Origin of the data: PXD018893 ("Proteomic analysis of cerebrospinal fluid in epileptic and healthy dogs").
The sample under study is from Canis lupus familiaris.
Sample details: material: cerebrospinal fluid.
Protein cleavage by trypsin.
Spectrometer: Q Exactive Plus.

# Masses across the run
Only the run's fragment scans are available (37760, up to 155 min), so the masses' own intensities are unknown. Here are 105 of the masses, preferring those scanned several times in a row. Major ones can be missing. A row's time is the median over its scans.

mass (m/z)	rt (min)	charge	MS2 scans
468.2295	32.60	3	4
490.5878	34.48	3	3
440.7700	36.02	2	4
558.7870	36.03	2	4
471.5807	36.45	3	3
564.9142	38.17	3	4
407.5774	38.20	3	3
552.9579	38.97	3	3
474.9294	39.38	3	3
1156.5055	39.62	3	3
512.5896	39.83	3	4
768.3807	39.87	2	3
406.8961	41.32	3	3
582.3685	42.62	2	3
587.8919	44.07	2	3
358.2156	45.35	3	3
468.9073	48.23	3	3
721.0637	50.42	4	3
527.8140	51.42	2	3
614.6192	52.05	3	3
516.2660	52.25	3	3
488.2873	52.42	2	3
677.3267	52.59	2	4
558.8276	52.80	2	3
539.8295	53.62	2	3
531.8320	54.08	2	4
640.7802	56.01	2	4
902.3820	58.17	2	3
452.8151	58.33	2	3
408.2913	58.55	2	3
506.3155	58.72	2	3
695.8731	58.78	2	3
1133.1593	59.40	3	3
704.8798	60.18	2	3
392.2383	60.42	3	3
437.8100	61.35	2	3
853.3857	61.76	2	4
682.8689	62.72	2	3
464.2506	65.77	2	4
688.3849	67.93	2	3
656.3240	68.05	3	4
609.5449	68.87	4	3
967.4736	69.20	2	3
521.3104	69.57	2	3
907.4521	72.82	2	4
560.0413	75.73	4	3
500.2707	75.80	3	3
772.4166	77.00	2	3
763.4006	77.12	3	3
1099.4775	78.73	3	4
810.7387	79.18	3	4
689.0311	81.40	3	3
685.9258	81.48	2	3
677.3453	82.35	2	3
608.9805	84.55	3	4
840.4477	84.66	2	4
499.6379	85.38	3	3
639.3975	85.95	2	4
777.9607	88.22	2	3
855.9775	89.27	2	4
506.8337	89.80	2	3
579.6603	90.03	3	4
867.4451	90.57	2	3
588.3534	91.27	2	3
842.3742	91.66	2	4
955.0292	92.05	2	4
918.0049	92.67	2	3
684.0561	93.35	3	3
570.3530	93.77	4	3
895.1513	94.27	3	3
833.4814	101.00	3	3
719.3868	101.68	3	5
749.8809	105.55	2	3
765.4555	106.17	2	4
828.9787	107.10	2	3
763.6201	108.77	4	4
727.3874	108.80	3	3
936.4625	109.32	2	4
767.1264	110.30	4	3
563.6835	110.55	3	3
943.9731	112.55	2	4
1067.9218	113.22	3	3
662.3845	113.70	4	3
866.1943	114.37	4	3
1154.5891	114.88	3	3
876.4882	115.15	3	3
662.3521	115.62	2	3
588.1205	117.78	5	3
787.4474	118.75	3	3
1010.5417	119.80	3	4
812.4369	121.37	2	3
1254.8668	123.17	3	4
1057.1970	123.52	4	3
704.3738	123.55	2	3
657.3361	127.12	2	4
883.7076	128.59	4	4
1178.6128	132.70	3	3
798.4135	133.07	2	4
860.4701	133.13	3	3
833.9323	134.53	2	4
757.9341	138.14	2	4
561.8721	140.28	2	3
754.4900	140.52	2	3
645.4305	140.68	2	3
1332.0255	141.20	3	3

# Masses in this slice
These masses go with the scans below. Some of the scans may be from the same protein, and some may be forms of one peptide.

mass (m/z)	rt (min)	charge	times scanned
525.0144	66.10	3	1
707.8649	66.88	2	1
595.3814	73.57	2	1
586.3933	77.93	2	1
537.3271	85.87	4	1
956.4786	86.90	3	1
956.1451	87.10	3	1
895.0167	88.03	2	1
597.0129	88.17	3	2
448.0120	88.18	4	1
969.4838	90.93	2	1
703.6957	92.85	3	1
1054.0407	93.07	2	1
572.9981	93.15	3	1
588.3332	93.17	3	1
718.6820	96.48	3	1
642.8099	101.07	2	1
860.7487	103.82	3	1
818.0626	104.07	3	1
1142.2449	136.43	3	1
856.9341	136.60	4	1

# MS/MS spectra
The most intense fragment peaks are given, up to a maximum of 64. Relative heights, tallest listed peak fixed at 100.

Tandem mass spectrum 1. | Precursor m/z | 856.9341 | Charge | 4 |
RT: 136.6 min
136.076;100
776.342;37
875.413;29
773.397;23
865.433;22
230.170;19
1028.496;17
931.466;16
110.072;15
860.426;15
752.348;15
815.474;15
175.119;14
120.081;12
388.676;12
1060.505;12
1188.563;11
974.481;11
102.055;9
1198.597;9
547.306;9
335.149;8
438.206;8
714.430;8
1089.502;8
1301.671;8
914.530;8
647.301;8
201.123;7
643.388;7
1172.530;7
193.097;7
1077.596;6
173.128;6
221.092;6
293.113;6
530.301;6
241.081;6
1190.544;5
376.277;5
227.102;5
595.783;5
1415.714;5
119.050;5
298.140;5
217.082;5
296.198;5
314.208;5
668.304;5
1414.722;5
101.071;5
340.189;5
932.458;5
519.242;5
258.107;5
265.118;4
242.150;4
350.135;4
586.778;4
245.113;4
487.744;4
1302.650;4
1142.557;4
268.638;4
Peak annotations:
y(1) +R	175.119
y(2) +C[+57.0215]	335.149
y(4) +LV	547.306
y(6) +PE	773.397
y(7) +S	860.426
y(8) +A	931.466
y(9) +E	1060.505
y(10) +Q	1188.563
y(12) +LL	1414.722
b(2) +[+229.1629]-EC[+57.0215]	519.242
b(3) +Q	647.301
b(4) +E	776.342
b(5) +V	875.413
b(6) +V	974.481
b(7) +D	1089.502
b(8) +T	1190.544
b(8)-18	1172.530
int(SI-28)	173.128
int(YG-28)	193.097
int(SI)	201.123
int(DT)	217.082
int(YG)	221.092
int(PE)	227.102
int(LQ)	242.150
int(QE)	258.107
int(TY)	265.118
int(SIL-18)	296.198
int(SIL)	314.208
int(PEL)	340.189
immonium Q	101.071
immonium E	102.055
immonium Y	136.076
whole tag	230.170
y(12) iso1	1415.714
Leading candidate: [+229.1629]-EC[+57.0215]QEVVDTYGSSILSILLQEASPELVC[+57.0215]R [confident, 99%]
Source protein: Prosaposin (A0A8C0N508)

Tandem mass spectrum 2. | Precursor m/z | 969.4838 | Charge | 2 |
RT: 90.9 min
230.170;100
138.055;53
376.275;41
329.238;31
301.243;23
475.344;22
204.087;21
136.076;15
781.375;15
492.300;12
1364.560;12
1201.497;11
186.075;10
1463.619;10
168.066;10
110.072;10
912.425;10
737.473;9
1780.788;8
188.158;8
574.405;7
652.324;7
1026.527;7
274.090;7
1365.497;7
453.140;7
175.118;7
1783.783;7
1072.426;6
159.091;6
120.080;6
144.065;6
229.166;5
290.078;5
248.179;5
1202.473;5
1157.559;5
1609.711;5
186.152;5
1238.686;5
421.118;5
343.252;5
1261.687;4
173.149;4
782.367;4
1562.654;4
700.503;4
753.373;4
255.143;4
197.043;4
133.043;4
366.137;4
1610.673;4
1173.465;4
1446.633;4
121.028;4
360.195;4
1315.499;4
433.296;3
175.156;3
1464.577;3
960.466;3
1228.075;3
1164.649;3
Peak annotations:
y(1) +K[+229.1629]	376.275
y(2) +V	475.344
y(3) +V	574.405
y(4) +Y	737.473
y(10)	1609.711
b(1) +[+229.1629]-V	329.238
b(2) +Y	492.300
b(3) +C[+57.0215]	652.324
b(4) +E	781.375
b(5) +M	912.425
b(6) +C[+57.0215]	1072.426
b(7) +E	1201.497
b(8) +Y	1364.560
b(9) +V	1463.619
a(1)	301.243
precursor-18^2	960.466
int(C[+57.0215]EM)	421.118
int(YC[+57.0215]E)	453.140
immonium C(cam)	133.043
immonium Y	136.076
whole tag	230.170
Leading candidate: [+229.1629]-VYC[+57.0215]EMC[+57.0215]EYVVK[+229.1629] [confident, 99%]
Source protein: Prosaposin (A0A8C0N508)

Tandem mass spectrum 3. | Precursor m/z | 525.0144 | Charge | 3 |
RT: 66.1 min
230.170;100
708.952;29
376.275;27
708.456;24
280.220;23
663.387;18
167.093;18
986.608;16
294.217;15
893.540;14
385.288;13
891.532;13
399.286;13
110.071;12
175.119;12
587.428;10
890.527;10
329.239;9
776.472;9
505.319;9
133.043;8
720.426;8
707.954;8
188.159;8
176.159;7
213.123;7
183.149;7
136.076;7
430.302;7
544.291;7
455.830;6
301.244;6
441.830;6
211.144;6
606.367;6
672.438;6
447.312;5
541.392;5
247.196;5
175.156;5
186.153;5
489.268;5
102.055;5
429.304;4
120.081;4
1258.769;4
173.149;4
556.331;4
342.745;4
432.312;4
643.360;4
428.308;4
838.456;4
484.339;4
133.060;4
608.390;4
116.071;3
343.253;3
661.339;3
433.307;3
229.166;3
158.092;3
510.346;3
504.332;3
Peak annotations:
y(1) +K[+229.1629]	376.275
y(2) +E	505.319
y(3) +T	606.367
y(4) +G	663.387
y(5) +L	776.472
y(7) +PL	986.608
b(1) +[+229.1629]-K[+229.1629]	587.428
b(1)^2	294.217
b(2)^2 +P	342.745
b(3)^2 +L	399.286
b(4)^2 +L	455.830
b(5)^2 +G	484.339
b(4)-17^2	447.312
immonium E	102.055
whole tag	230.170
Leading candidate: [+229.1629]-K[+229.1629]PLLGTEK[+229.1629] [confident, 99%]
Source protein: Prosaposin (A0A8C0N508)

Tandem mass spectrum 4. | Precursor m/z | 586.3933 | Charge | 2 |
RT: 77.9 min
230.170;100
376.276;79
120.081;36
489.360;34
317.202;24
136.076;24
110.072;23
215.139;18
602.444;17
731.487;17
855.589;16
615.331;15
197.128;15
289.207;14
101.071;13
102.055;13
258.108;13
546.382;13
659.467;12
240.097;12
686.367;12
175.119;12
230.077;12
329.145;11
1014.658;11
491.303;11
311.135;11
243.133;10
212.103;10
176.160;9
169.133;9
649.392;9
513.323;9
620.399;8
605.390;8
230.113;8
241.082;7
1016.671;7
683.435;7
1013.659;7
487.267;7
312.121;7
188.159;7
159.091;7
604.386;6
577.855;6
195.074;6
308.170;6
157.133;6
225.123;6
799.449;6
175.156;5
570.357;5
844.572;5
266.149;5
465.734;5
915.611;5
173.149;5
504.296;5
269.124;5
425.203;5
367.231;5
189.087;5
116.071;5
Peak annotations:
y(1) +K[+229.1629]	376.276
y(2) +L	489.360
y(3) +G	546.382
y(4) +L	659.467
y(6) +PV	855.589
b(1) +[+229.1629]-S	317.202
b(3) +PV	513.323
b(5) +LG	683.435
a(1)	289.207
int(PVLG)	367.231
whole tag	230.170
Leading candidate: [+229.1629]-SPVLGLK[+229.1629] [confident, 98%]
Source protein: Prosaposin (A0A8C0N508)

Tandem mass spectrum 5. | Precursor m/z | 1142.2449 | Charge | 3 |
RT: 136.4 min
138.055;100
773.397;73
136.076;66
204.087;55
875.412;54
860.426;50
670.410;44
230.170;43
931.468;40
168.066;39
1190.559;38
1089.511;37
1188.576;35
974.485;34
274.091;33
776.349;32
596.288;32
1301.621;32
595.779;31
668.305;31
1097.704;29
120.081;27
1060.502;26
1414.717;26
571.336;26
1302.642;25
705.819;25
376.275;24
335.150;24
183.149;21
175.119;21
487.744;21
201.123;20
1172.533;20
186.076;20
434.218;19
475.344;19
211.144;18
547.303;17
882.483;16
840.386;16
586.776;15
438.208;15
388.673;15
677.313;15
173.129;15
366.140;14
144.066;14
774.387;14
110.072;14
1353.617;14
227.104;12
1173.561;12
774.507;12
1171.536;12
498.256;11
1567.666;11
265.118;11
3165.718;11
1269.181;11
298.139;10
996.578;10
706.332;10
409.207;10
The same neutral mass as scan 1, in a different charge state and at about the same time. Shared peaks include that scan's y(1), y(2), y(4), y(6), y(7), y(8), y(9) and y(10).
Peak annotations:
y(1) +R	175.119
y(2) +C[+57.0215]	335.150
y(3) +V	434.218
y(4) +L	547.303
y(6) +PE	773.397
y(7) +S	860.426
y(8) +A	931.468
y(9) +E	1060.502
y(10) +Q	1188.576
b(4)	776.349
b(5) +V	875.412
b(6) +V	974.485
b(7) +D	1089.511
b(8) +T	1190.559
b(9) +Y	1353.617
y(10)-17	1171.536
b(8)-18	1172.533
b(12)-17	1567.666
immonium Y	136.076
whole tag	230.170
Leading candidate: [+229.1629]-EC[+57.0215]QEVVDTYGSSILSILLQEASPELVC[+57.0215]R [confident, 99%]
Source protein: Prosaposin (A0A8C0N508)

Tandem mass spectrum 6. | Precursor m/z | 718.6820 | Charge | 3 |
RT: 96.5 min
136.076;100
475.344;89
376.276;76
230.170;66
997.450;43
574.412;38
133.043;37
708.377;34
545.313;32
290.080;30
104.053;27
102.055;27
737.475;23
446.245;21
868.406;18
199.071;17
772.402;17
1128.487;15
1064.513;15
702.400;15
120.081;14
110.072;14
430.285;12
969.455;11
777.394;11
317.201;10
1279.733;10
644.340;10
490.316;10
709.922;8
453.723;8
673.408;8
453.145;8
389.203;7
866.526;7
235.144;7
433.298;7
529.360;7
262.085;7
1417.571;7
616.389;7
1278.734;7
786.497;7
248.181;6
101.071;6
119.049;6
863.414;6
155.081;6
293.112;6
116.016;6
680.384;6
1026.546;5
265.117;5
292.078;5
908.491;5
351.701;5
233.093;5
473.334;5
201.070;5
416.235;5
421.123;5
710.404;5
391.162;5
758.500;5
Relative to scan 2, the neutral mass is about 216.07 Da heavier. The peaks in common include scan 2's y(1), y(2), y(3) and y(4). Moved by the same mass: scan 2's b(1) to 545.313 (b(3) here), b(2) to 708.377 (b(4) here), b(3) to 868.406 (b(5) here), b(4) to 997.450 (b(6) here), b(5) to 1128.487 (b(7) here).
Peak annotations:
y(1) +K[+229.1629]	376.276
y(2) +V	475.344
y(3) +V	574.412
y(4) +Y	737.475
y(5) +E	866.526
y(6) +C[+57.0215]	1026.546
b(2) +[+229.1629]-TD	446.245
b(3) +V	545.313
b(4) +Y	708.377
b(5) +C[+57.0215]	868.406
b(6) +E	997.450
b(7) +M	1128.487
b(9) +C[+57.0215]E	1417.571
a(4)	680.384
a(6)	969.455
int(C[+57.0215]E-28)	262.085
int(EY-28)	265.117
int(C[+57.0215]E)	290.080
int(MC[+57.0215])	292.078
int(EY)	293.112
int(C[+57.0215]EM)	421.123
int(YC[+57.0215]E)	453.145
immonium E	102.055
immonium M	104.053
immonium C(cam)	133.043
immonium Y	136.076
whole tag	230.170
Leading candidate: [+229.1629]-TDVYC[+57.0215]EMC[+57.0215]EYVVK[+229.1629] [confident, 99%]
Source protein: Prosaposin (A0A8C0N508)

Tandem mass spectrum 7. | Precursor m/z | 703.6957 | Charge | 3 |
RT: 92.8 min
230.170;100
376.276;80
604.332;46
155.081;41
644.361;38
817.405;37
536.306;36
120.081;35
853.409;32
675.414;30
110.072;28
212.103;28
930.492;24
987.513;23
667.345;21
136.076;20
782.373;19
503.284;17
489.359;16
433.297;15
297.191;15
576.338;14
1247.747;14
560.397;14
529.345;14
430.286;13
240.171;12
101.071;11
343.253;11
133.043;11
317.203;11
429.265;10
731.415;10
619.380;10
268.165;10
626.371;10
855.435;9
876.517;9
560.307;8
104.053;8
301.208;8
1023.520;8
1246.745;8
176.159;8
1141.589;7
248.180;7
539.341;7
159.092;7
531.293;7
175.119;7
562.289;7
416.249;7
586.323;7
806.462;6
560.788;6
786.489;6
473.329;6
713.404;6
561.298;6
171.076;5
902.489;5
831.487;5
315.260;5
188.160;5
Peak annotations:
y(1) +K[+229.1629]	376.276
y(2) +C[+57.0215]	536.306
y(3) +M	667.345
y(4) +D	782.373
y(5) +A	853.409
y(7) +GI	1023.520
y(8)^2 +P	560.788
b(1) +[+229.1629]-A	301.208
b(2) +Q	429.265
b(5) +C[+57.0215]DL	817.405
b(6) +L	930.492
b(7) +G	987.513
b(9) +PG	1141.589
a(3)	561.298
int(GPG)	212.103
int(LGP)	268.165
immonium Q	101.071
immonium M	104.053
immonium C(cam)	133.043
whole tag	230.170
Leading candidate: [+229.1629]-AQC[+57.0215]DLLGPGIADMC[+57.0215]K[+229.1629] via the M+2 peak [confident, 99%]
Source protein: Prosaposin (A0A8C0N508)

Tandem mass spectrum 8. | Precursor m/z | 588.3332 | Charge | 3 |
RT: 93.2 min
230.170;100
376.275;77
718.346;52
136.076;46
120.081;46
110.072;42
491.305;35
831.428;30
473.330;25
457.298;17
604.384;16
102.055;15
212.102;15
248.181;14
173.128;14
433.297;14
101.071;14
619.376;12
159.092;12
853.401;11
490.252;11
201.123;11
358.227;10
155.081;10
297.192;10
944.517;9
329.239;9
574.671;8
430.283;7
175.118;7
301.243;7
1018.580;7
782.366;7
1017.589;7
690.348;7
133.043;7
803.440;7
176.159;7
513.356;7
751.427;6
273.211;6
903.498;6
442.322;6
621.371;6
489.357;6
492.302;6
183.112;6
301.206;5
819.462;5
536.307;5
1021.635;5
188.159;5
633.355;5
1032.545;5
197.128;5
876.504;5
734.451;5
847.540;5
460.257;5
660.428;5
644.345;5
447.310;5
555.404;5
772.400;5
Peak annotations:
y(1) +K[+229.1629]	376.275
y(2) +D	491.305
y(3) +L	604.384
y(5) +NT	819.462
b(2) +[+229.1629]-TE	460.257
b(4) +EE	718.346
b(5) +I	831.428
b(6) +L	944.517
a(4)	690.348
immonium E	102.055
whole tag	230.170
Leading candidate: [+229.1629]-TEEEILNTLDK[+229.1629] [confident, 99%]
Source protein: Prosaposin (A0A8C0N508)

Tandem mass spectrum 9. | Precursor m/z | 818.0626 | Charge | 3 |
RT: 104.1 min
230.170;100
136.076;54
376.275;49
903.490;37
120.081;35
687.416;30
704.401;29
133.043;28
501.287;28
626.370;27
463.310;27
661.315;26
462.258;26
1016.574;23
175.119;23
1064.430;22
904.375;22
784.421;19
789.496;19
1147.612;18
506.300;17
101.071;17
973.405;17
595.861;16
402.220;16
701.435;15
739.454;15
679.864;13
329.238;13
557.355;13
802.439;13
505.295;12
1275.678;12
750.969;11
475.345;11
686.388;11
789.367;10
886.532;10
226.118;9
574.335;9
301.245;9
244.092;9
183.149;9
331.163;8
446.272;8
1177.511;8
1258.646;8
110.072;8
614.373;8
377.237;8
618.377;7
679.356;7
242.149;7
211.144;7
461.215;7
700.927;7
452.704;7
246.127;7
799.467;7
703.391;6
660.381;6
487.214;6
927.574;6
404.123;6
Peak annotations:
y(1) +R	175.119
y(4) +TAV	446.272
y(5) +Q	574.335
y(6) +I	687.416
y(7) +D	802.439
y(8) +T	903.490
y(9) +I	1016.574
y(10) +M	1147.612
y(11) +Q	1275.678
b(2) +[+229.1629]-GD	402.220
b(3) +V	501.287
b(4) +C[+57.0215]	661.315
b(5) +Q	789.367
b(7) +DC[+57.0215]	1064.430
b(8) +I	1177.511
y(7)-18	784.421
y(11)-17	1258.646
int(C[+57.0215]QD)	404.123
immonium Q	101.071
immonium C(cam)	133.043
whole tag	230.170
Leading candidate: [+229.1629]-GDVC[+57.0215]QDC[+57.0215]IQMITDIQTAVR [confident, 99%]
Source protein: Prosaposin (A0A8C0N508)

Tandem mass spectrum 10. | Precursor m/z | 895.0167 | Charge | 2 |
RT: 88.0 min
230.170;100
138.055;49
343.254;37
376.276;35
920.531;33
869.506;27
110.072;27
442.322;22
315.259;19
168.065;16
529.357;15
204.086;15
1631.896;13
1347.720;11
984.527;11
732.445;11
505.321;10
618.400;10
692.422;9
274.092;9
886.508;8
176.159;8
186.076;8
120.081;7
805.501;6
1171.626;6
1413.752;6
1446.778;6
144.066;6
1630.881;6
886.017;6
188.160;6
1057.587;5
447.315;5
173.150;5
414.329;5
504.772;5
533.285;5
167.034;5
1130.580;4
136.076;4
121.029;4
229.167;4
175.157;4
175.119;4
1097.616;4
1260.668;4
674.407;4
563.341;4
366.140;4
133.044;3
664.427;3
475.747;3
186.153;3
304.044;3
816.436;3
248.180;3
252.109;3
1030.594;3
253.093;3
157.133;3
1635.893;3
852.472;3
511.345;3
Peak annotations:
y(1) +K[+229.1629]	376.276
y(2) +E	505.321
y(3) +L	618.400
y(4) +N	732.445
y(5) +H	869.506
y(6) +D	984.527
y(7) +L	1097.616
y(8) +Y	1260.668
y(9) +S	1347.720
y(10) +V	1446.778
b(1) +[+229.1629]-L	343.254
b(2) +V	442.322
b(3) +S	529.357
b(4) +Y	692.422
b(5) +L	805.501
b(6) +D	920.531
b(7) +H	1057.587
b(8) +N	1171.626
b(10) +LE	1413.752
y(5)-17	852.472
b(3)-18	511.345
b(4)-18	674.407
a(1)	315.259
a(2)	414.329
a(4)	664.427
precursor-18^2	886.017
precursor-17^2	886.508
int(HN)	252.109
int(DH)	253.093
immonium H	110.072
immonium Y	136.076
whole tag	230.170
Leading candidate: [+229.1629]-LVSYLDHNLEK[+229.1629] [confident, 99%]
Source protein: Prosaposin (A0A8C0N508)

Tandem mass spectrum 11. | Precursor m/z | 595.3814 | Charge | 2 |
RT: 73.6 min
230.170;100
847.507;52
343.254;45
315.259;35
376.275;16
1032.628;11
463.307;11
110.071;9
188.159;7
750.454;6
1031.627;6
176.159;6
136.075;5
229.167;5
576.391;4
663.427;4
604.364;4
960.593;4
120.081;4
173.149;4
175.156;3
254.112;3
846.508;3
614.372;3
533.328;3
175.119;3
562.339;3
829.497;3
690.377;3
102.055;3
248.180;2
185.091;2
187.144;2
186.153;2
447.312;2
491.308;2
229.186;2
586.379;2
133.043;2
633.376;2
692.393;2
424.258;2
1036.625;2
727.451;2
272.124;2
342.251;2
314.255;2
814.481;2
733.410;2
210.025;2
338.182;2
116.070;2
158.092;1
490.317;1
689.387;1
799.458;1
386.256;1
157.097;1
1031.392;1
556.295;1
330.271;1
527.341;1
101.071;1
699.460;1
Peak annotations:
y(1) +K[+229.1629]	376.275
y(2) +S	463.307
y(3) +L	576.391
y(4) +S	663.427
y(5) +S	750.454
y(6) +P	847.507
y(6)^2	424.258
b(1) +[+229.1629]-L	343.254
b(3) +PS	527.341
b(4) +S	614.372
b(5) +L	727.451
b(6) +S	814.481
y(6)-18	829.497
a(1)	315.259
a(5)	699.460
precursor-18^2	586.379
int(PS-28)	157.097
int(PS)	185.091
int(PSS-18)	254.112
int(PSS)	272.124
whole tag	230.170
Leading candidate: [+229.1629]-LPSSLSK[+229.1629] [confident, 99%]
Source protein: Prosaposin (A0A8C0N508)

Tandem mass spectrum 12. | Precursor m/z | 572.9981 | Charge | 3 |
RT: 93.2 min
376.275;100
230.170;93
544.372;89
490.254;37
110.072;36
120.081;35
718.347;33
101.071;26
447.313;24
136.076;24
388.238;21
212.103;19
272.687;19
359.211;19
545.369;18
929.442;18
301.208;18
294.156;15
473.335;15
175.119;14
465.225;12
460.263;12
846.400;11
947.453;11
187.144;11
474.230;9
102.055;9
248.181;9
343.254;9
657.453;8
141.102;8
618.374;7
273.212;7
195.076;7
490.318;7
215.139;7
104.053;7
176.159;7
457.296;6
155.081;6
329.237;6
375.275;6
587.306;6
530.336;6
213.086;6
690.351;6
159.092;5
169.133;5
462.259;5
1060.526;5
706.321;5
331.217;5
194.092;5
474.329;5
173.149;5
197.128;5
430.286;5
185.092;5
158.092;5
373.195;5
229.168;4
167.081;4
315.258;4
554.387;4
Peak annotations:
y(1) +K[+229.1629]	376.275
y(2) +A	447.313
y(3)^2 +P	272.687
y(4) +I	657.453
b(1) +[+229.1629]-E	359.211
b(2) +M	490.254
b(3) +P	587.306
b(4) +M	718.347
b(5) +Q	846.400
b(6) +T	947.453
y(2)-17	430.286
b(6)-18	929.442
a(1)	331.217
a(2)	462.259
a(4)	690.351
int(TL-28)	187.144
int(TL-18)	197.128
int(TL)	215.139
immonium Q	101.071
immonium E	102.055
immonium M	104.053
whole tag	230.170
Leading candidate: [+229.1629]-EMPMQTLIPAK[+229.1629] [confident, 99%]
Source protein: Prosaposin (A0A8C0N508)

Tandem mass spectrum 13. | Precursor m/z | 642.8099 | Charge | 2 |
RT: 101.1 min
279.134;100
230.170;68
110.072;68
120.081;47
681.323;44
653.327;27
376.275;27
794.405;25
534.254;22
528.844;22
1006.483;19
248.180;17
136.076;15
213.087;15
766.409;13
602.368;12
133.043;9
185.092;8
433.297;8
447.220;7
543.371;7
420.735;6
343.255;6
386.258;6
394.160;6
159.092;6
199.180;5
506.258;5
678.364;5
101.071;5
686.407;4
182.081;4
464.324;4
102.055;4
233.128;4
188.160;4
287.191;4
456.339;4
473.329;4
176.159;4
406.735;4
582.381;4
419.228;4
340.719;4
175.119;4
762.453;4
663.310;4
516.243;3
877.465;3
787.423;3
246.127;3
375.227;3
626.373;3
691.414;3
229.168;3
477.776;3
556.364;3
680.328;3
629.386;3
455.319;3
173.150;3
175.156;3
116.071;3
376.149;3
Peak annotations:
y(1) +Y	182.081
y(2) +P	279.134
y(3) +D	394.160
b(1) +[+229.1629]-G	287.191
b(2) +C[+57.0215]	447.220
b(3) +S	534.254
b(4) +F	681.323
b(5) +L	794.405
b(7) +PD	1006.483
y(3)-18	376.149
b(3)-18	516.243
b(4)-18	663.310
a(2)	419.228
a(3)	506.258
a(4)	653.327
a(5)	766.409
int(PD-28)	185.092
int(PD)	213.087
immonium F	120.081
immonium C(cam)	133.043
immonium Y	136.076
whole tag	230.170
Leading candidate: [+229.1629]-GC[+57.0215]SFLPDPY [confident, 99%]
Source protein: Prosaposin (A0A8C0N508)

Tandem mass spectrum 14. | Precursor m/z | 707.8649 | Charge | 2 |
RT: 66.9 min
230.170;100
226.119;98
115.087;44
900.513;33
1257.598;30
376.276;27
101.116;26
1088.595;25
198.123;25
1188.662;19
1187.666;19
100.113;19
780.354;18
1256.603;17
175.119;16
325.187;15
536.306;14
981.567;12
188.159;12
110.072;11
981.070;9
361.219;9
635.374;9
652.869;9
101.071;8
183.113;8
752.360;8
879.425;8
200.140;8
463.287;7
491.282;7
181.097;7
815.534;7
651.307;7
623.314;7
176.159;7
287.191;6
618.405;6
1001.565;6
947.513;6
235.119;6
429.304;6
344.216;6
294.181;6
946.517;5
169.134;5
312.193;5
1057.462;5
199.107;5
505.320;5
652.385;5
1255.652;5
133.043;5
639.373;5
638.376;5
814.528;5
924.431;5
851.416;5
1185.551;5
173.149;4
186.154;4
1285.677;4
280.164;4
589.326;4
Peak annotations:
y(1) +K[+229.1629]	376.276
y(2) +C[+57.0215]	536.306
y(3) +V	635.374
b(1) +[+229.1629]-G	287.191
b(2) +G	344.216
b(3) +F	491.282
b(4) +C[+57.0215]	651.307
b(5) +E	780.354
b(6) +V	879.425
a(3)	463.287
a(4)	623.314
a(5)	752.360
immonium C(cam)	133.043
whole tag	230.170
Leading candidate: [+229.1629]-GGFC[+57.0215]EVC[+57.0215]K[+229.1629] [fairly confident, 90%]
Source protein: Prosaposin (A0A8C0N508)

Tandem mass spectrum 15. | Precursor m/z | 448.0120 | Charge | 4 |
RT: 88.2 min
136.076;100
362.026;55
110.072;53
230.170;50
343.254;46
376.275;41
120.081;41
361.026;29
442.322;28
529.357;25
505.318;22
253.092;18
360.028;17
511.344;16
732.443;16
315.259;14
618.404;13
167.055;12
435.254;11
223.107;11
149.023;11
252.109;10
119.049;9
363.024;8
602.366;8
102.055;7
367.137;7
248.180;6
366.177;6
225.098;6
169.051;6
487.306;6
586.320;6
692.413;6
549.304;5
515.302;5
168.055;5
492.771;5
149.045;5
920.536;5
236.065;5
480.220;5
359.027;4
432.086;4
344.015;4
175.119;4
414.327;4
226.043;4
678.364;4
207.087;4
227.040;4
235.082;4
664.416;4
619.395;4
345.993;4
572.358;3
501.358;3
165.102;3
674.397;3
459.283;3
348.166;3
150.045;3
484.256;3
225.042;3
Same neutral mass as scan 10, at another charge and at about the same time. The peaks in common include that scan's b(2), b(3), b(4), b(6), y(1), y(2), y(3) and y(4).
Peak annotations:
y(1) +K[+229.1629]	376.275
y(2) +E	505.318
y(3) +L	618.404
y(4) +N	732.443
y(5)^2 +H	435.254
y(6)^2 +D	492.771
y(7)^2 +L	549.304
b(1) +[+229.1629]-L	343.254
b(2) +V	442.322
b(3) +S	529.357
b(4) +Y	692.413
b(6) +LD	920.536
b(8)^2 +HN	586.320
y(2)-18	487.306
y(6)-17^2	484.256
b(3)-18	511.344
b(4)-18	674.397
a(1)	315.259
a(2)	414.327
a(3)	501.358
int(DH-28)	225.098
int(HN)	252.109
int(DH)	253.092
int(LDH)	366.177
int(DHN)	367.137
int(LDHN)	480.220
immonium E	102.055
immonium H	110.072
immonium Y	136.076
whole tag	230.170
Leading candidate: [+229.1629]-LVSYLDHNLEK[+229.1629] [confident, 99%]
Source protein: Prosaposin (A0A8C0N508)

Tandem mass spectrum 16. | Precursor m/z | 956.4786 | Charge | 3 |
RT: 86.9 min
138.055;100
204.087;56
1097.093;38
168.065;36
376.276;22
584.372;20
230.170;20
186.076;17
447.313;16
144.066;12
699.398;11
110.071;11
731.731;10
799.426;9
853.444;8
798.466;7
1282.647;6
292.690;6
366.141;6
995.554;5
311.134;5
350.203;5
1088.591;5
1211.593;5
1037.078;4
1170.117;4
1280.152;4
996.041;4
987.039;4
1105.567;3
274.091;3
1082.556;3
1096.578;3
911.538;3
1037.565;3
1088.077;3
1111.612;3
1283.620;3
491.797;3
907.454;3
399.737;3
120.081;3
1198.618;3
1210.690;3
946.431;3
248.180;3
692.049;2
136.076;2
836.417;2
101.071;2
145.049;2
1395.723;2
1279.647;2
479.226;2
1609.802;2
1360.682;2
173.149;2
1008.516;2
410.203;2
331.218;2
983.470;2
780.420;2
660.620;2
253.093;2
Peak annotations:
y(1) +K[+229.1629]	376.276
y(2) +A	447.313
y(3) +H	584.372
y(3)^2	292.690
y(4) +D	699.398
y(4)^2	350.203
y(5) +V	798.466
y(5)^2	399.737
y(7)^2 +AL	491.797
y(9) +VE	1210.690
b(1) +[+229.1629]-T	331.218
b(7)	1008.516
HexNAc fragment	138.055
HexNAc fragment	144.066
HexNAc-2H2O	168.065
HexNAc-H2O	186.076
HexNAc	204.087
HexHexNAc	366.141
Y1^3	731.731
Y2^3	799.426
Y3^3	853.444
Y4^3	907.454
Y0^2	995.554
Y1^2	1097.093
Y1+Fuc^2	1170.117
Y2^2	1198.618
Y3^2	1279.647
Y4^2	1360.682
int(DH)	253.093
immonium H	110.071
immonium F	120.081
whole tag	230.170
Y3^2 iso1	1280.152
Leading candidate: [+229.1629]-TN[+876.3223]STFVEALVDHAK[+229.1629] via the M+1 peak [fairly confident, 90%]
Source protein: Prosaposin (A0A8C0N508)

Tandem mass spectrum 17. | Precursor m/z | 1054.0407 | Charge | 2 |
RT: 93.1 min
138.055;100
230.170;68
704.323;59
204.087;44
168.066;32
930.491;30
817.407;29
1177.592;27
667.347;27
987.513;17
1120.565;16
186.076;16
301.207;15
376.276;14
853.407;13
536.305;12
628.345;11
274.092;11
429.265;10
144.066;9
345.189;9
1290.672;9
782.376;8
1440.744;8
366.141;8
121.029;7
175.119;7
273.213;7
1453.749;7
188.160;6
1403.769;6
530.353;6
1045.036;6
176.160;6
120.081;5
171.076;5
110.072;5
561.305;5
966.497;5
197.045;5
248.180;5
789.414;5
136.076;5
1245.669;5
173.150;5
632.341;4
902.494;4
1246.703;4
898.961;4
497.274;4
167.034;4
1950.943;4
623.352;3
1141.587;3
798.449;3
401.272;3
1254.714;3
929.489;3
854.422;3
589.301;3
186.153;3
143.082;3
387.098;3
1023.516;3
Peak annotations:
y(1) +K[+229.1629]	376.276
y(2) +C[+57.0215]	536.305
y(3) +M	667.347
y(4) +D	782.376
y(5) +A	853.407
y(6) +I	966.497
y(7) +G	1023.516
y(8) +P	1120.565
y(9) +G	1177.592
y(10) +L	1290.672
y(11) +L	1403.769
b(1) +[+229.1629]-A	301.207
b(2) +Q	429.265
b(3) +C[+57.0215]	589.301
b(4) +D	704.323
b(5) +L	817.407
b(6) +L	930.491
b(7) +G	987.513
b(9) +PG	1141.587
b(12) +IAD	1440.744
a(1)	273.213
a(2)	401.272
a(3)	561.305
a(5)	789.414
a(6)	902.494
precursor-18^2	1045.036
whole tag	230.170
Leading candidate: [+229.1629]-AQC[+57.0215]DLLGPGIADMC[+57.0215]K[+229.1629] [confident, 99%]
Source protein: Prosaposin (A0A8C0N508)

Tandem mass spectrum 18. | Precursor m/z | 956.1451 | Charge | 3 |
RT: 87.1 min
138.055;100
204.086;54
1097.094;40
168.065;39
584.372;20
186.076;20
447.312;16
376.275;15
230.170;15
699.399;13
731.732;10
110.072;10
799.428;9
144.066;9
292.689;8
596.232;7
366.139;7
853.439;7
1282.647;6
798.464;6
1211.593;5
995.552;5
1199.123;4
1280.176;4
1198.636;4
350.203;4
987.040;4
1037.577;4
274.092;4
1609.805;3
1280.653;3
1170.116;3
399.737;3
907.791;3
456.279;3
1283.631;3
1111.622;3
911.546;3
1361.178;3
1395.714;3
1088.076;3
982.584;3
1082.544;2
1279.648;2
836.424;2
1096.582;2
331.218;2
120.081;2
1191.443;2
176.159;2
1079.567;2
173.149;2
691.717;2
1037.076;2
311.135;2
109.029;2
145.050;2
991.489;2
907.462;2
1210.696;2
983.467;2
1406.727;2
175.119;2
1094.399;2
Peak annotations:
y(1) +K[+229.1629]	376.275
y(2) +A	447.312
y(3) +H	584.372
y(3)^2	292.689
y(4) +D	699.399
y(4)^2	350.203
y(5) +V	798.464
y(5)^2	399.737
y(6) +L	911.546
y(6)^2	456.279
y(7) +A	982.584
y(8) +E	1111.622
y(9) +V	1210.696
b(1) +[+229.1629]-T	331.218
b(8)	1079.567
b(11) +LVD	1406.727
b(7)-17	991.489
HexNAc fragment	138.055
HexNAc fragment	144.066
HexNAc-2H2O	168.065
HexNAc-H2O	186.076
HexNAc	204.086
HexHexNAc	366.139
Y1^3	731.732
Y2^3	799.428
Y3^3	853.439
Y4^3	907.462
Y0^2	995.552
Y1^2	1097.094
Y1+Fuc^2	1170.116
Y2^2	1198.636
Y3^2	1279.648
immonium H	110.072
immonium F	120.081
whole tag	230.170
Y4^3 iso1	907.791
Leading candidate: [+229.1629]-TN[+876.3223]STFVEALVDHAK[+229.1629] [fairly confident, 90%]
Source protein: Prosaposin (A0A8C0N508)

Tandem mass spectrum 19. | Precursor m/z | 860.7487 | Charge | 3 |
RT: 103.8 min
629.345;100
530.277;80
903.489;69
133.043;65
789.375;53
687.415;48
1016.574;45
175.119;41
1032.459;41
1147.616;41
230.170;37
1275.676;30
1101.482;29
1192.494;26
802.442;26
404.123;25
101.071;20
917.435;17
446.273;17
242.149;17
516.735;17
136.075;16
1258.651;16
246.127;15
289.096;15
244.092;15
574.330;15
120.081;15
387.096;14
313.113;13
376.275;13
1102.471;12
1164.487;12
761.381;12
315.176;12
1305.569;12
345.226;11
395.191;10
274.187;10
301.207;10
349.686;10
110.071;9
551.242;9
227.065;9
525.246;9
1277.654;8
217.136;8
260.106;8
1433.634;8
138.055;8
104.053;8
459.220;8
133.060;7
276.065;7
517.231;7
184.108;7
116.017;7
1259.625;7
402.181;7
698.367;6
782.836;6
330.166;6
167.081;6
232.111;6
Compared with scan 9, the neutral mass is about 128.06 Da heavier. Shared peaks include that scan's y(4), y(5), y(6), y(7), y(8), y(9), y(10) and y(11). Shifted by that mass: scan 9's b(2) to 530.277 (b(4) here), b(3) to 629.345 (b(5) here), b(4) to 789.375 (b(6) here), b(5) to 917.435 (b(7) here), b(7) to 1192.494 (b(9) here).
Peak annotations:
y(1) +R	175.119
y(2) +V	274.187
y(3) +A	345.226
y(4) +T	446.273
y(5) +Q	574.330
y(6) +I	687.415
y(7) +D	802.442
y(8) +T	903.489
y(9) +I	1016.574
y(10) +M	1147.616
y(11) +Q	1275.676
b(1) +[+229.1629]-A	301.207
b(4) +GGD	530.277
b(5) +V	629.345
b(6) +C[+57.0215]	789.375
b(7) +Q	917.435
b(8) +D	1032.459
b(9) +C[+57.0215]	1192.494
b(10) +I	1305.569
b(11) +Q	1433.634
y(11)-17	1258.651
a(6)	761.381
int(VC[+57.0215]-28)	232.111
int(IQ)	242.149
int(QD)	244.092
int(VC[+57.0215])	260.106
int(DC[+57.0215])	276.065
int(C[+57.0215]Q)	289.096
int(ITD)	330.166
int(C[+57.0215]IQ)	402.181
int(C[+57.0215]QD)	404.123
immonium Q	101.071
immonium M	104.053
immonium C(cam)	133.043
whole tag	230.170
Leading candidate: [+229.1629]-AGGDVC[+57.0215]QDC[+57.0215]IQMITDIQTAVR [confident, 99%]
Source protein: Prosaposin (A0A8C0N508)

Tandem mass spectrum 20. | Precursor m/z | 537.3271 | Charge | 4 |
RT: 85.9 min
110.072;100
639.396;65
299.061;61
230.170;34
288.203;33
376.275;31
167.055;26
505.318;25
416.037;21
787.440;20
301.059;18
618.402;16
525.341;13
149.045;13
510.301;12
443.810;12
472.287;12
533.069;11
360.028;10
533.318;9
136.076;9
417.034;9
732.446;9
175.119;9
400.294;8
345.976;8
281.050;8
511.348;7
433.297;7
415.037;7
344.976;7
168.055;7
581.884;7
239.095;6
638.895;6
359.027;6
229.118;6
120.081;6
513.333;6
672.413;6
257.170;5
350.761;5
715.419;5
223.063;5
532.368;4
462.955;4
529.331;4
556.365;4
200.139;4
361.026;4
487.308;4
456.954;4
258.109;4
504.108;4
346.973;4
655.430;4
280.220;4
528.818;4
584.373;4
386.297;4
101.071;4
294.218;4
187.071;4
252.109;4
Compared with scan 15, this peptide measures about 357.26 Da heavier. Recurring here: scan 15's y(1), y(2), y(3) and y(4).
Peak annotations:
y(1) +K[+229.1629]	376.275
y(2) +E	505.318
y(3) +L	618.402
y(4) +N	732.446
b(1)^2 +[+229.1629]-K[+229.1629]	294.218
b(2)^2 +L	350.761
b(3)^2 +V	400.294
b(4)^2 +S	443.810
b(5)^2 +Y	525.341
b(6)^2 +L	581.884
b(7)^2 +D	639.396
b(8)^3 +H	472.287
b(9)^3 +N	510.301
y(2)-18	487.308
y(4)-17	715.419
precursor-17^4	533.069
int(LD)	229.118
int(HN)	252.109
immonium H	110.072
immonium Y	136.076
whole tag	230.170
precursor-17^4 iso1	533.318
Leading candidate: [+229.1629]-K[+229.1629]LVSYLDHNLEK[+229.1629] [confident, 99%]
Source protein: Prosaposin (A0A8C0N508)

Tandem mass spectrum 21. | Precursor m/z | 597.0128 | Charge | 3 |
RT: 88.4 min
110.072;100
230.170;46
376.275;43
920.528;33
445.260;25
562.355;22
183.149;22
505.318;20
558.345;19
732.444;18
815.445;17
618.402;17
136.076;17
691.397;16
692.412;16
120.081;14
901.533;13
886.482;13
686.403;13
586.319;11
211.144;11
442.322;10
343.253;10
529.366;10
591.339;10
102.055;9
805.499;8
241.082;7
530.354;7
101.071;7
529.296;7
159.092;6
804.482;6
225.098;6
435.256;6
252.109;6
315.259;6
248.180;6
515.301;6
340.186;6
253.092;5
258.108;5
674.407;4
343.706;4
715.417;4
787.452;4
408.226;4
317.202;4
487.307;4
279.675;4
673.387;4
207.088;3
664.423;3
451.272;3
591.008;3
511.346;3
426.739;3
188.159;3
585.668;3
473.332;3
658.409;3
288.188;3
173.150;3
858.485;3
The same neutral mass as scan 10, at another charge and at about the same time. The peaks in common include scan 10's b(2), b(4), b(5), b(6), y(1), y(2), y(3) and y(4).
Peak annotations:
y(1) +K[+229.1629]	376.275
y(2) +E	505.318
y(3) +L	618.402
y(4) +N	732.444
y(5)^2 +H	435.256
b(1) +[+229.1629]-L	343.253
b(2) +V	442.322
b(4) +SY	692.412
b(5) +L	805.499
b(6) +D	920.528
b(7)^2 +H	529.296
b(8)^2 +N	586.319
y(2)-18	487.307
y(4)-17	715.417
y(5)-17^2	426.739
b(3)-18	511.346
b(4)-18	674.407
a(1)	315.259
a(4)	664.423
precursor-18^3	591.008
precursor-17^3	591.339
int(DH-28)	225.098
int(HN)	252.109
int(DH)	253.092
immonium E	102.055
immonium H	110.072
immonium Y	136.076
whole tag	230.170
Leading candidate: [+229.1629]-LVSYLDHNLEK[+229.1629] [confident, 99%]
Source protein: Prosaposin (A0A8C0N508)

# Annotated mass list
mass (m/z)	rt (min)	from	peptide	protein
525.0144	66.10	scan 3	[+229.1629]-K[+229.1629]PLLGTEK[+229.1629]	Prosaposin (A0A8C0N508)
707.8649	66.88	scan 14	[+229.1629]-GGFC[+57.0215]EVC[+57.0215]K[+229.1629]	Prosaposin (A0A8C0N508)
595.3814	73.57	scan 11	[+229.1629]-LPSSLSK[+229.1629]	Prosaposin (A0A8C0N508)
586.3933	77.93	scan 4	[+229.1629]-SPVLGLK[+229.1629]	Prosaposin (A0A8C0N508)
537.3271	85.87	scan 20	[+229.1629]-K[+229.1629]LVSYLDHNLEK[+229.1629]	Prosaposin (A0A8C0N508)
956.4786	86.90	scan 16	[+229.1629]-TN[+876.3223]STFVEALVDHAK[+229.1629] via the M+1 peak	Prosaposin (A0A8C0N508)
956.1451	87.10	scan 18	[+229.1629]-TN[+876.3223]STFVEALVDHAK[+229.1629]	Prosaposin (A0A8C0N508)
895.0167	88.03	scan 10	[+229.1629]-LVSYLDHNLEK[+229.1629]	Prosaposin (A0A8C0N508)
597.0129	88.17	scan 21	[+229.1629]-LVSYLDHNLEK[+229.1629]	Prosaposin (A0A8C0N508)
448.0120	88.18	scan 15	[+229.1629]-LVSYLDHNLEK[+229.1629]	Prosaposin (A0A8C0N508)
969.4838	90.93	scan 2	[+229.1629]-VYC[+57.0215]EMC[+57.0215]EYVVK[+229.1629]	Prosaposin (A0A8C0N508)
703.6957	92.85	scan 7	[+229.1629]-AQC[+57.0215]DLLGPGIADMC[+57.0215]K[+229.1629] via the M+2 peak	Prosaposin (A0A8C0N508)
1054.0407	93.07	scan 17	[+229.1629]-AQC[+57.0215]DLLGPGIADMC[+57.0215]K[+229.1629]	Prosaposin (A0A8C0N508)
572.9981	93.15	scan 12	[+229.1629]-EMPMQTLIPAK[+229.1629]	Prosaposin (A0A8C0N508)
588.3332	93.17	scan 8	[+229.1629]-TEEEILNTLDK[+229.1629]	Prosaposin (A0A8C0N508)
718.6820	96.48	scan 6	[+229.1629]-TDVYC[+57.0215]EMC[+57.0215]EYVVK[+229.1629]	Prosaposin (A0A8C0N508)
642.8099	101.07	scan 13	[+229.1629]-GC[+57.0215]SFLPDPY	Prosaposin (A0A8C0N508)
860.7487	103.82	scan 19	[+229.1629]-AGGDVC[+57.0215]QDC[+57.0215]IQMITDIQTAVR	Prosaposin (A0A8C0N508)
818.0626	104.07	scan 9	[+229.1629]-GDVC[+57.0215]QDC[+57.0215]IQMITDIQTAVR	Prosaposin (A0A8C0N508)
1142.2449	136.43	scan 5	[+229.1629]-EC[+57.0215]QEVVDTYGSSILSILLQEASPELVC[+57.0215]R	Prosaposin (A0A8C0N508)
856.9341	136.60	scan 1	[+229.1629]-EC[+57.0215]QEVVDTYGSSILSILLQEASPELVC[+57.0215]R	Prosaposin (A0A8C0N508)

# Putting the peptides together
- Scans 1, 2, 3, 4, 5, 6, 7, 8, 9, 10, 11, 12, 13, 14, 15, 16, 17, 18, 19, 20 and 21: 16 peptides of Prosaposin (A0A8C0N508). These scans cover residues 17-23, 193-242, 279-289, 314-326, 337-347, 352-386, 409-428, 442-450 and 490-497 of its 527 residues.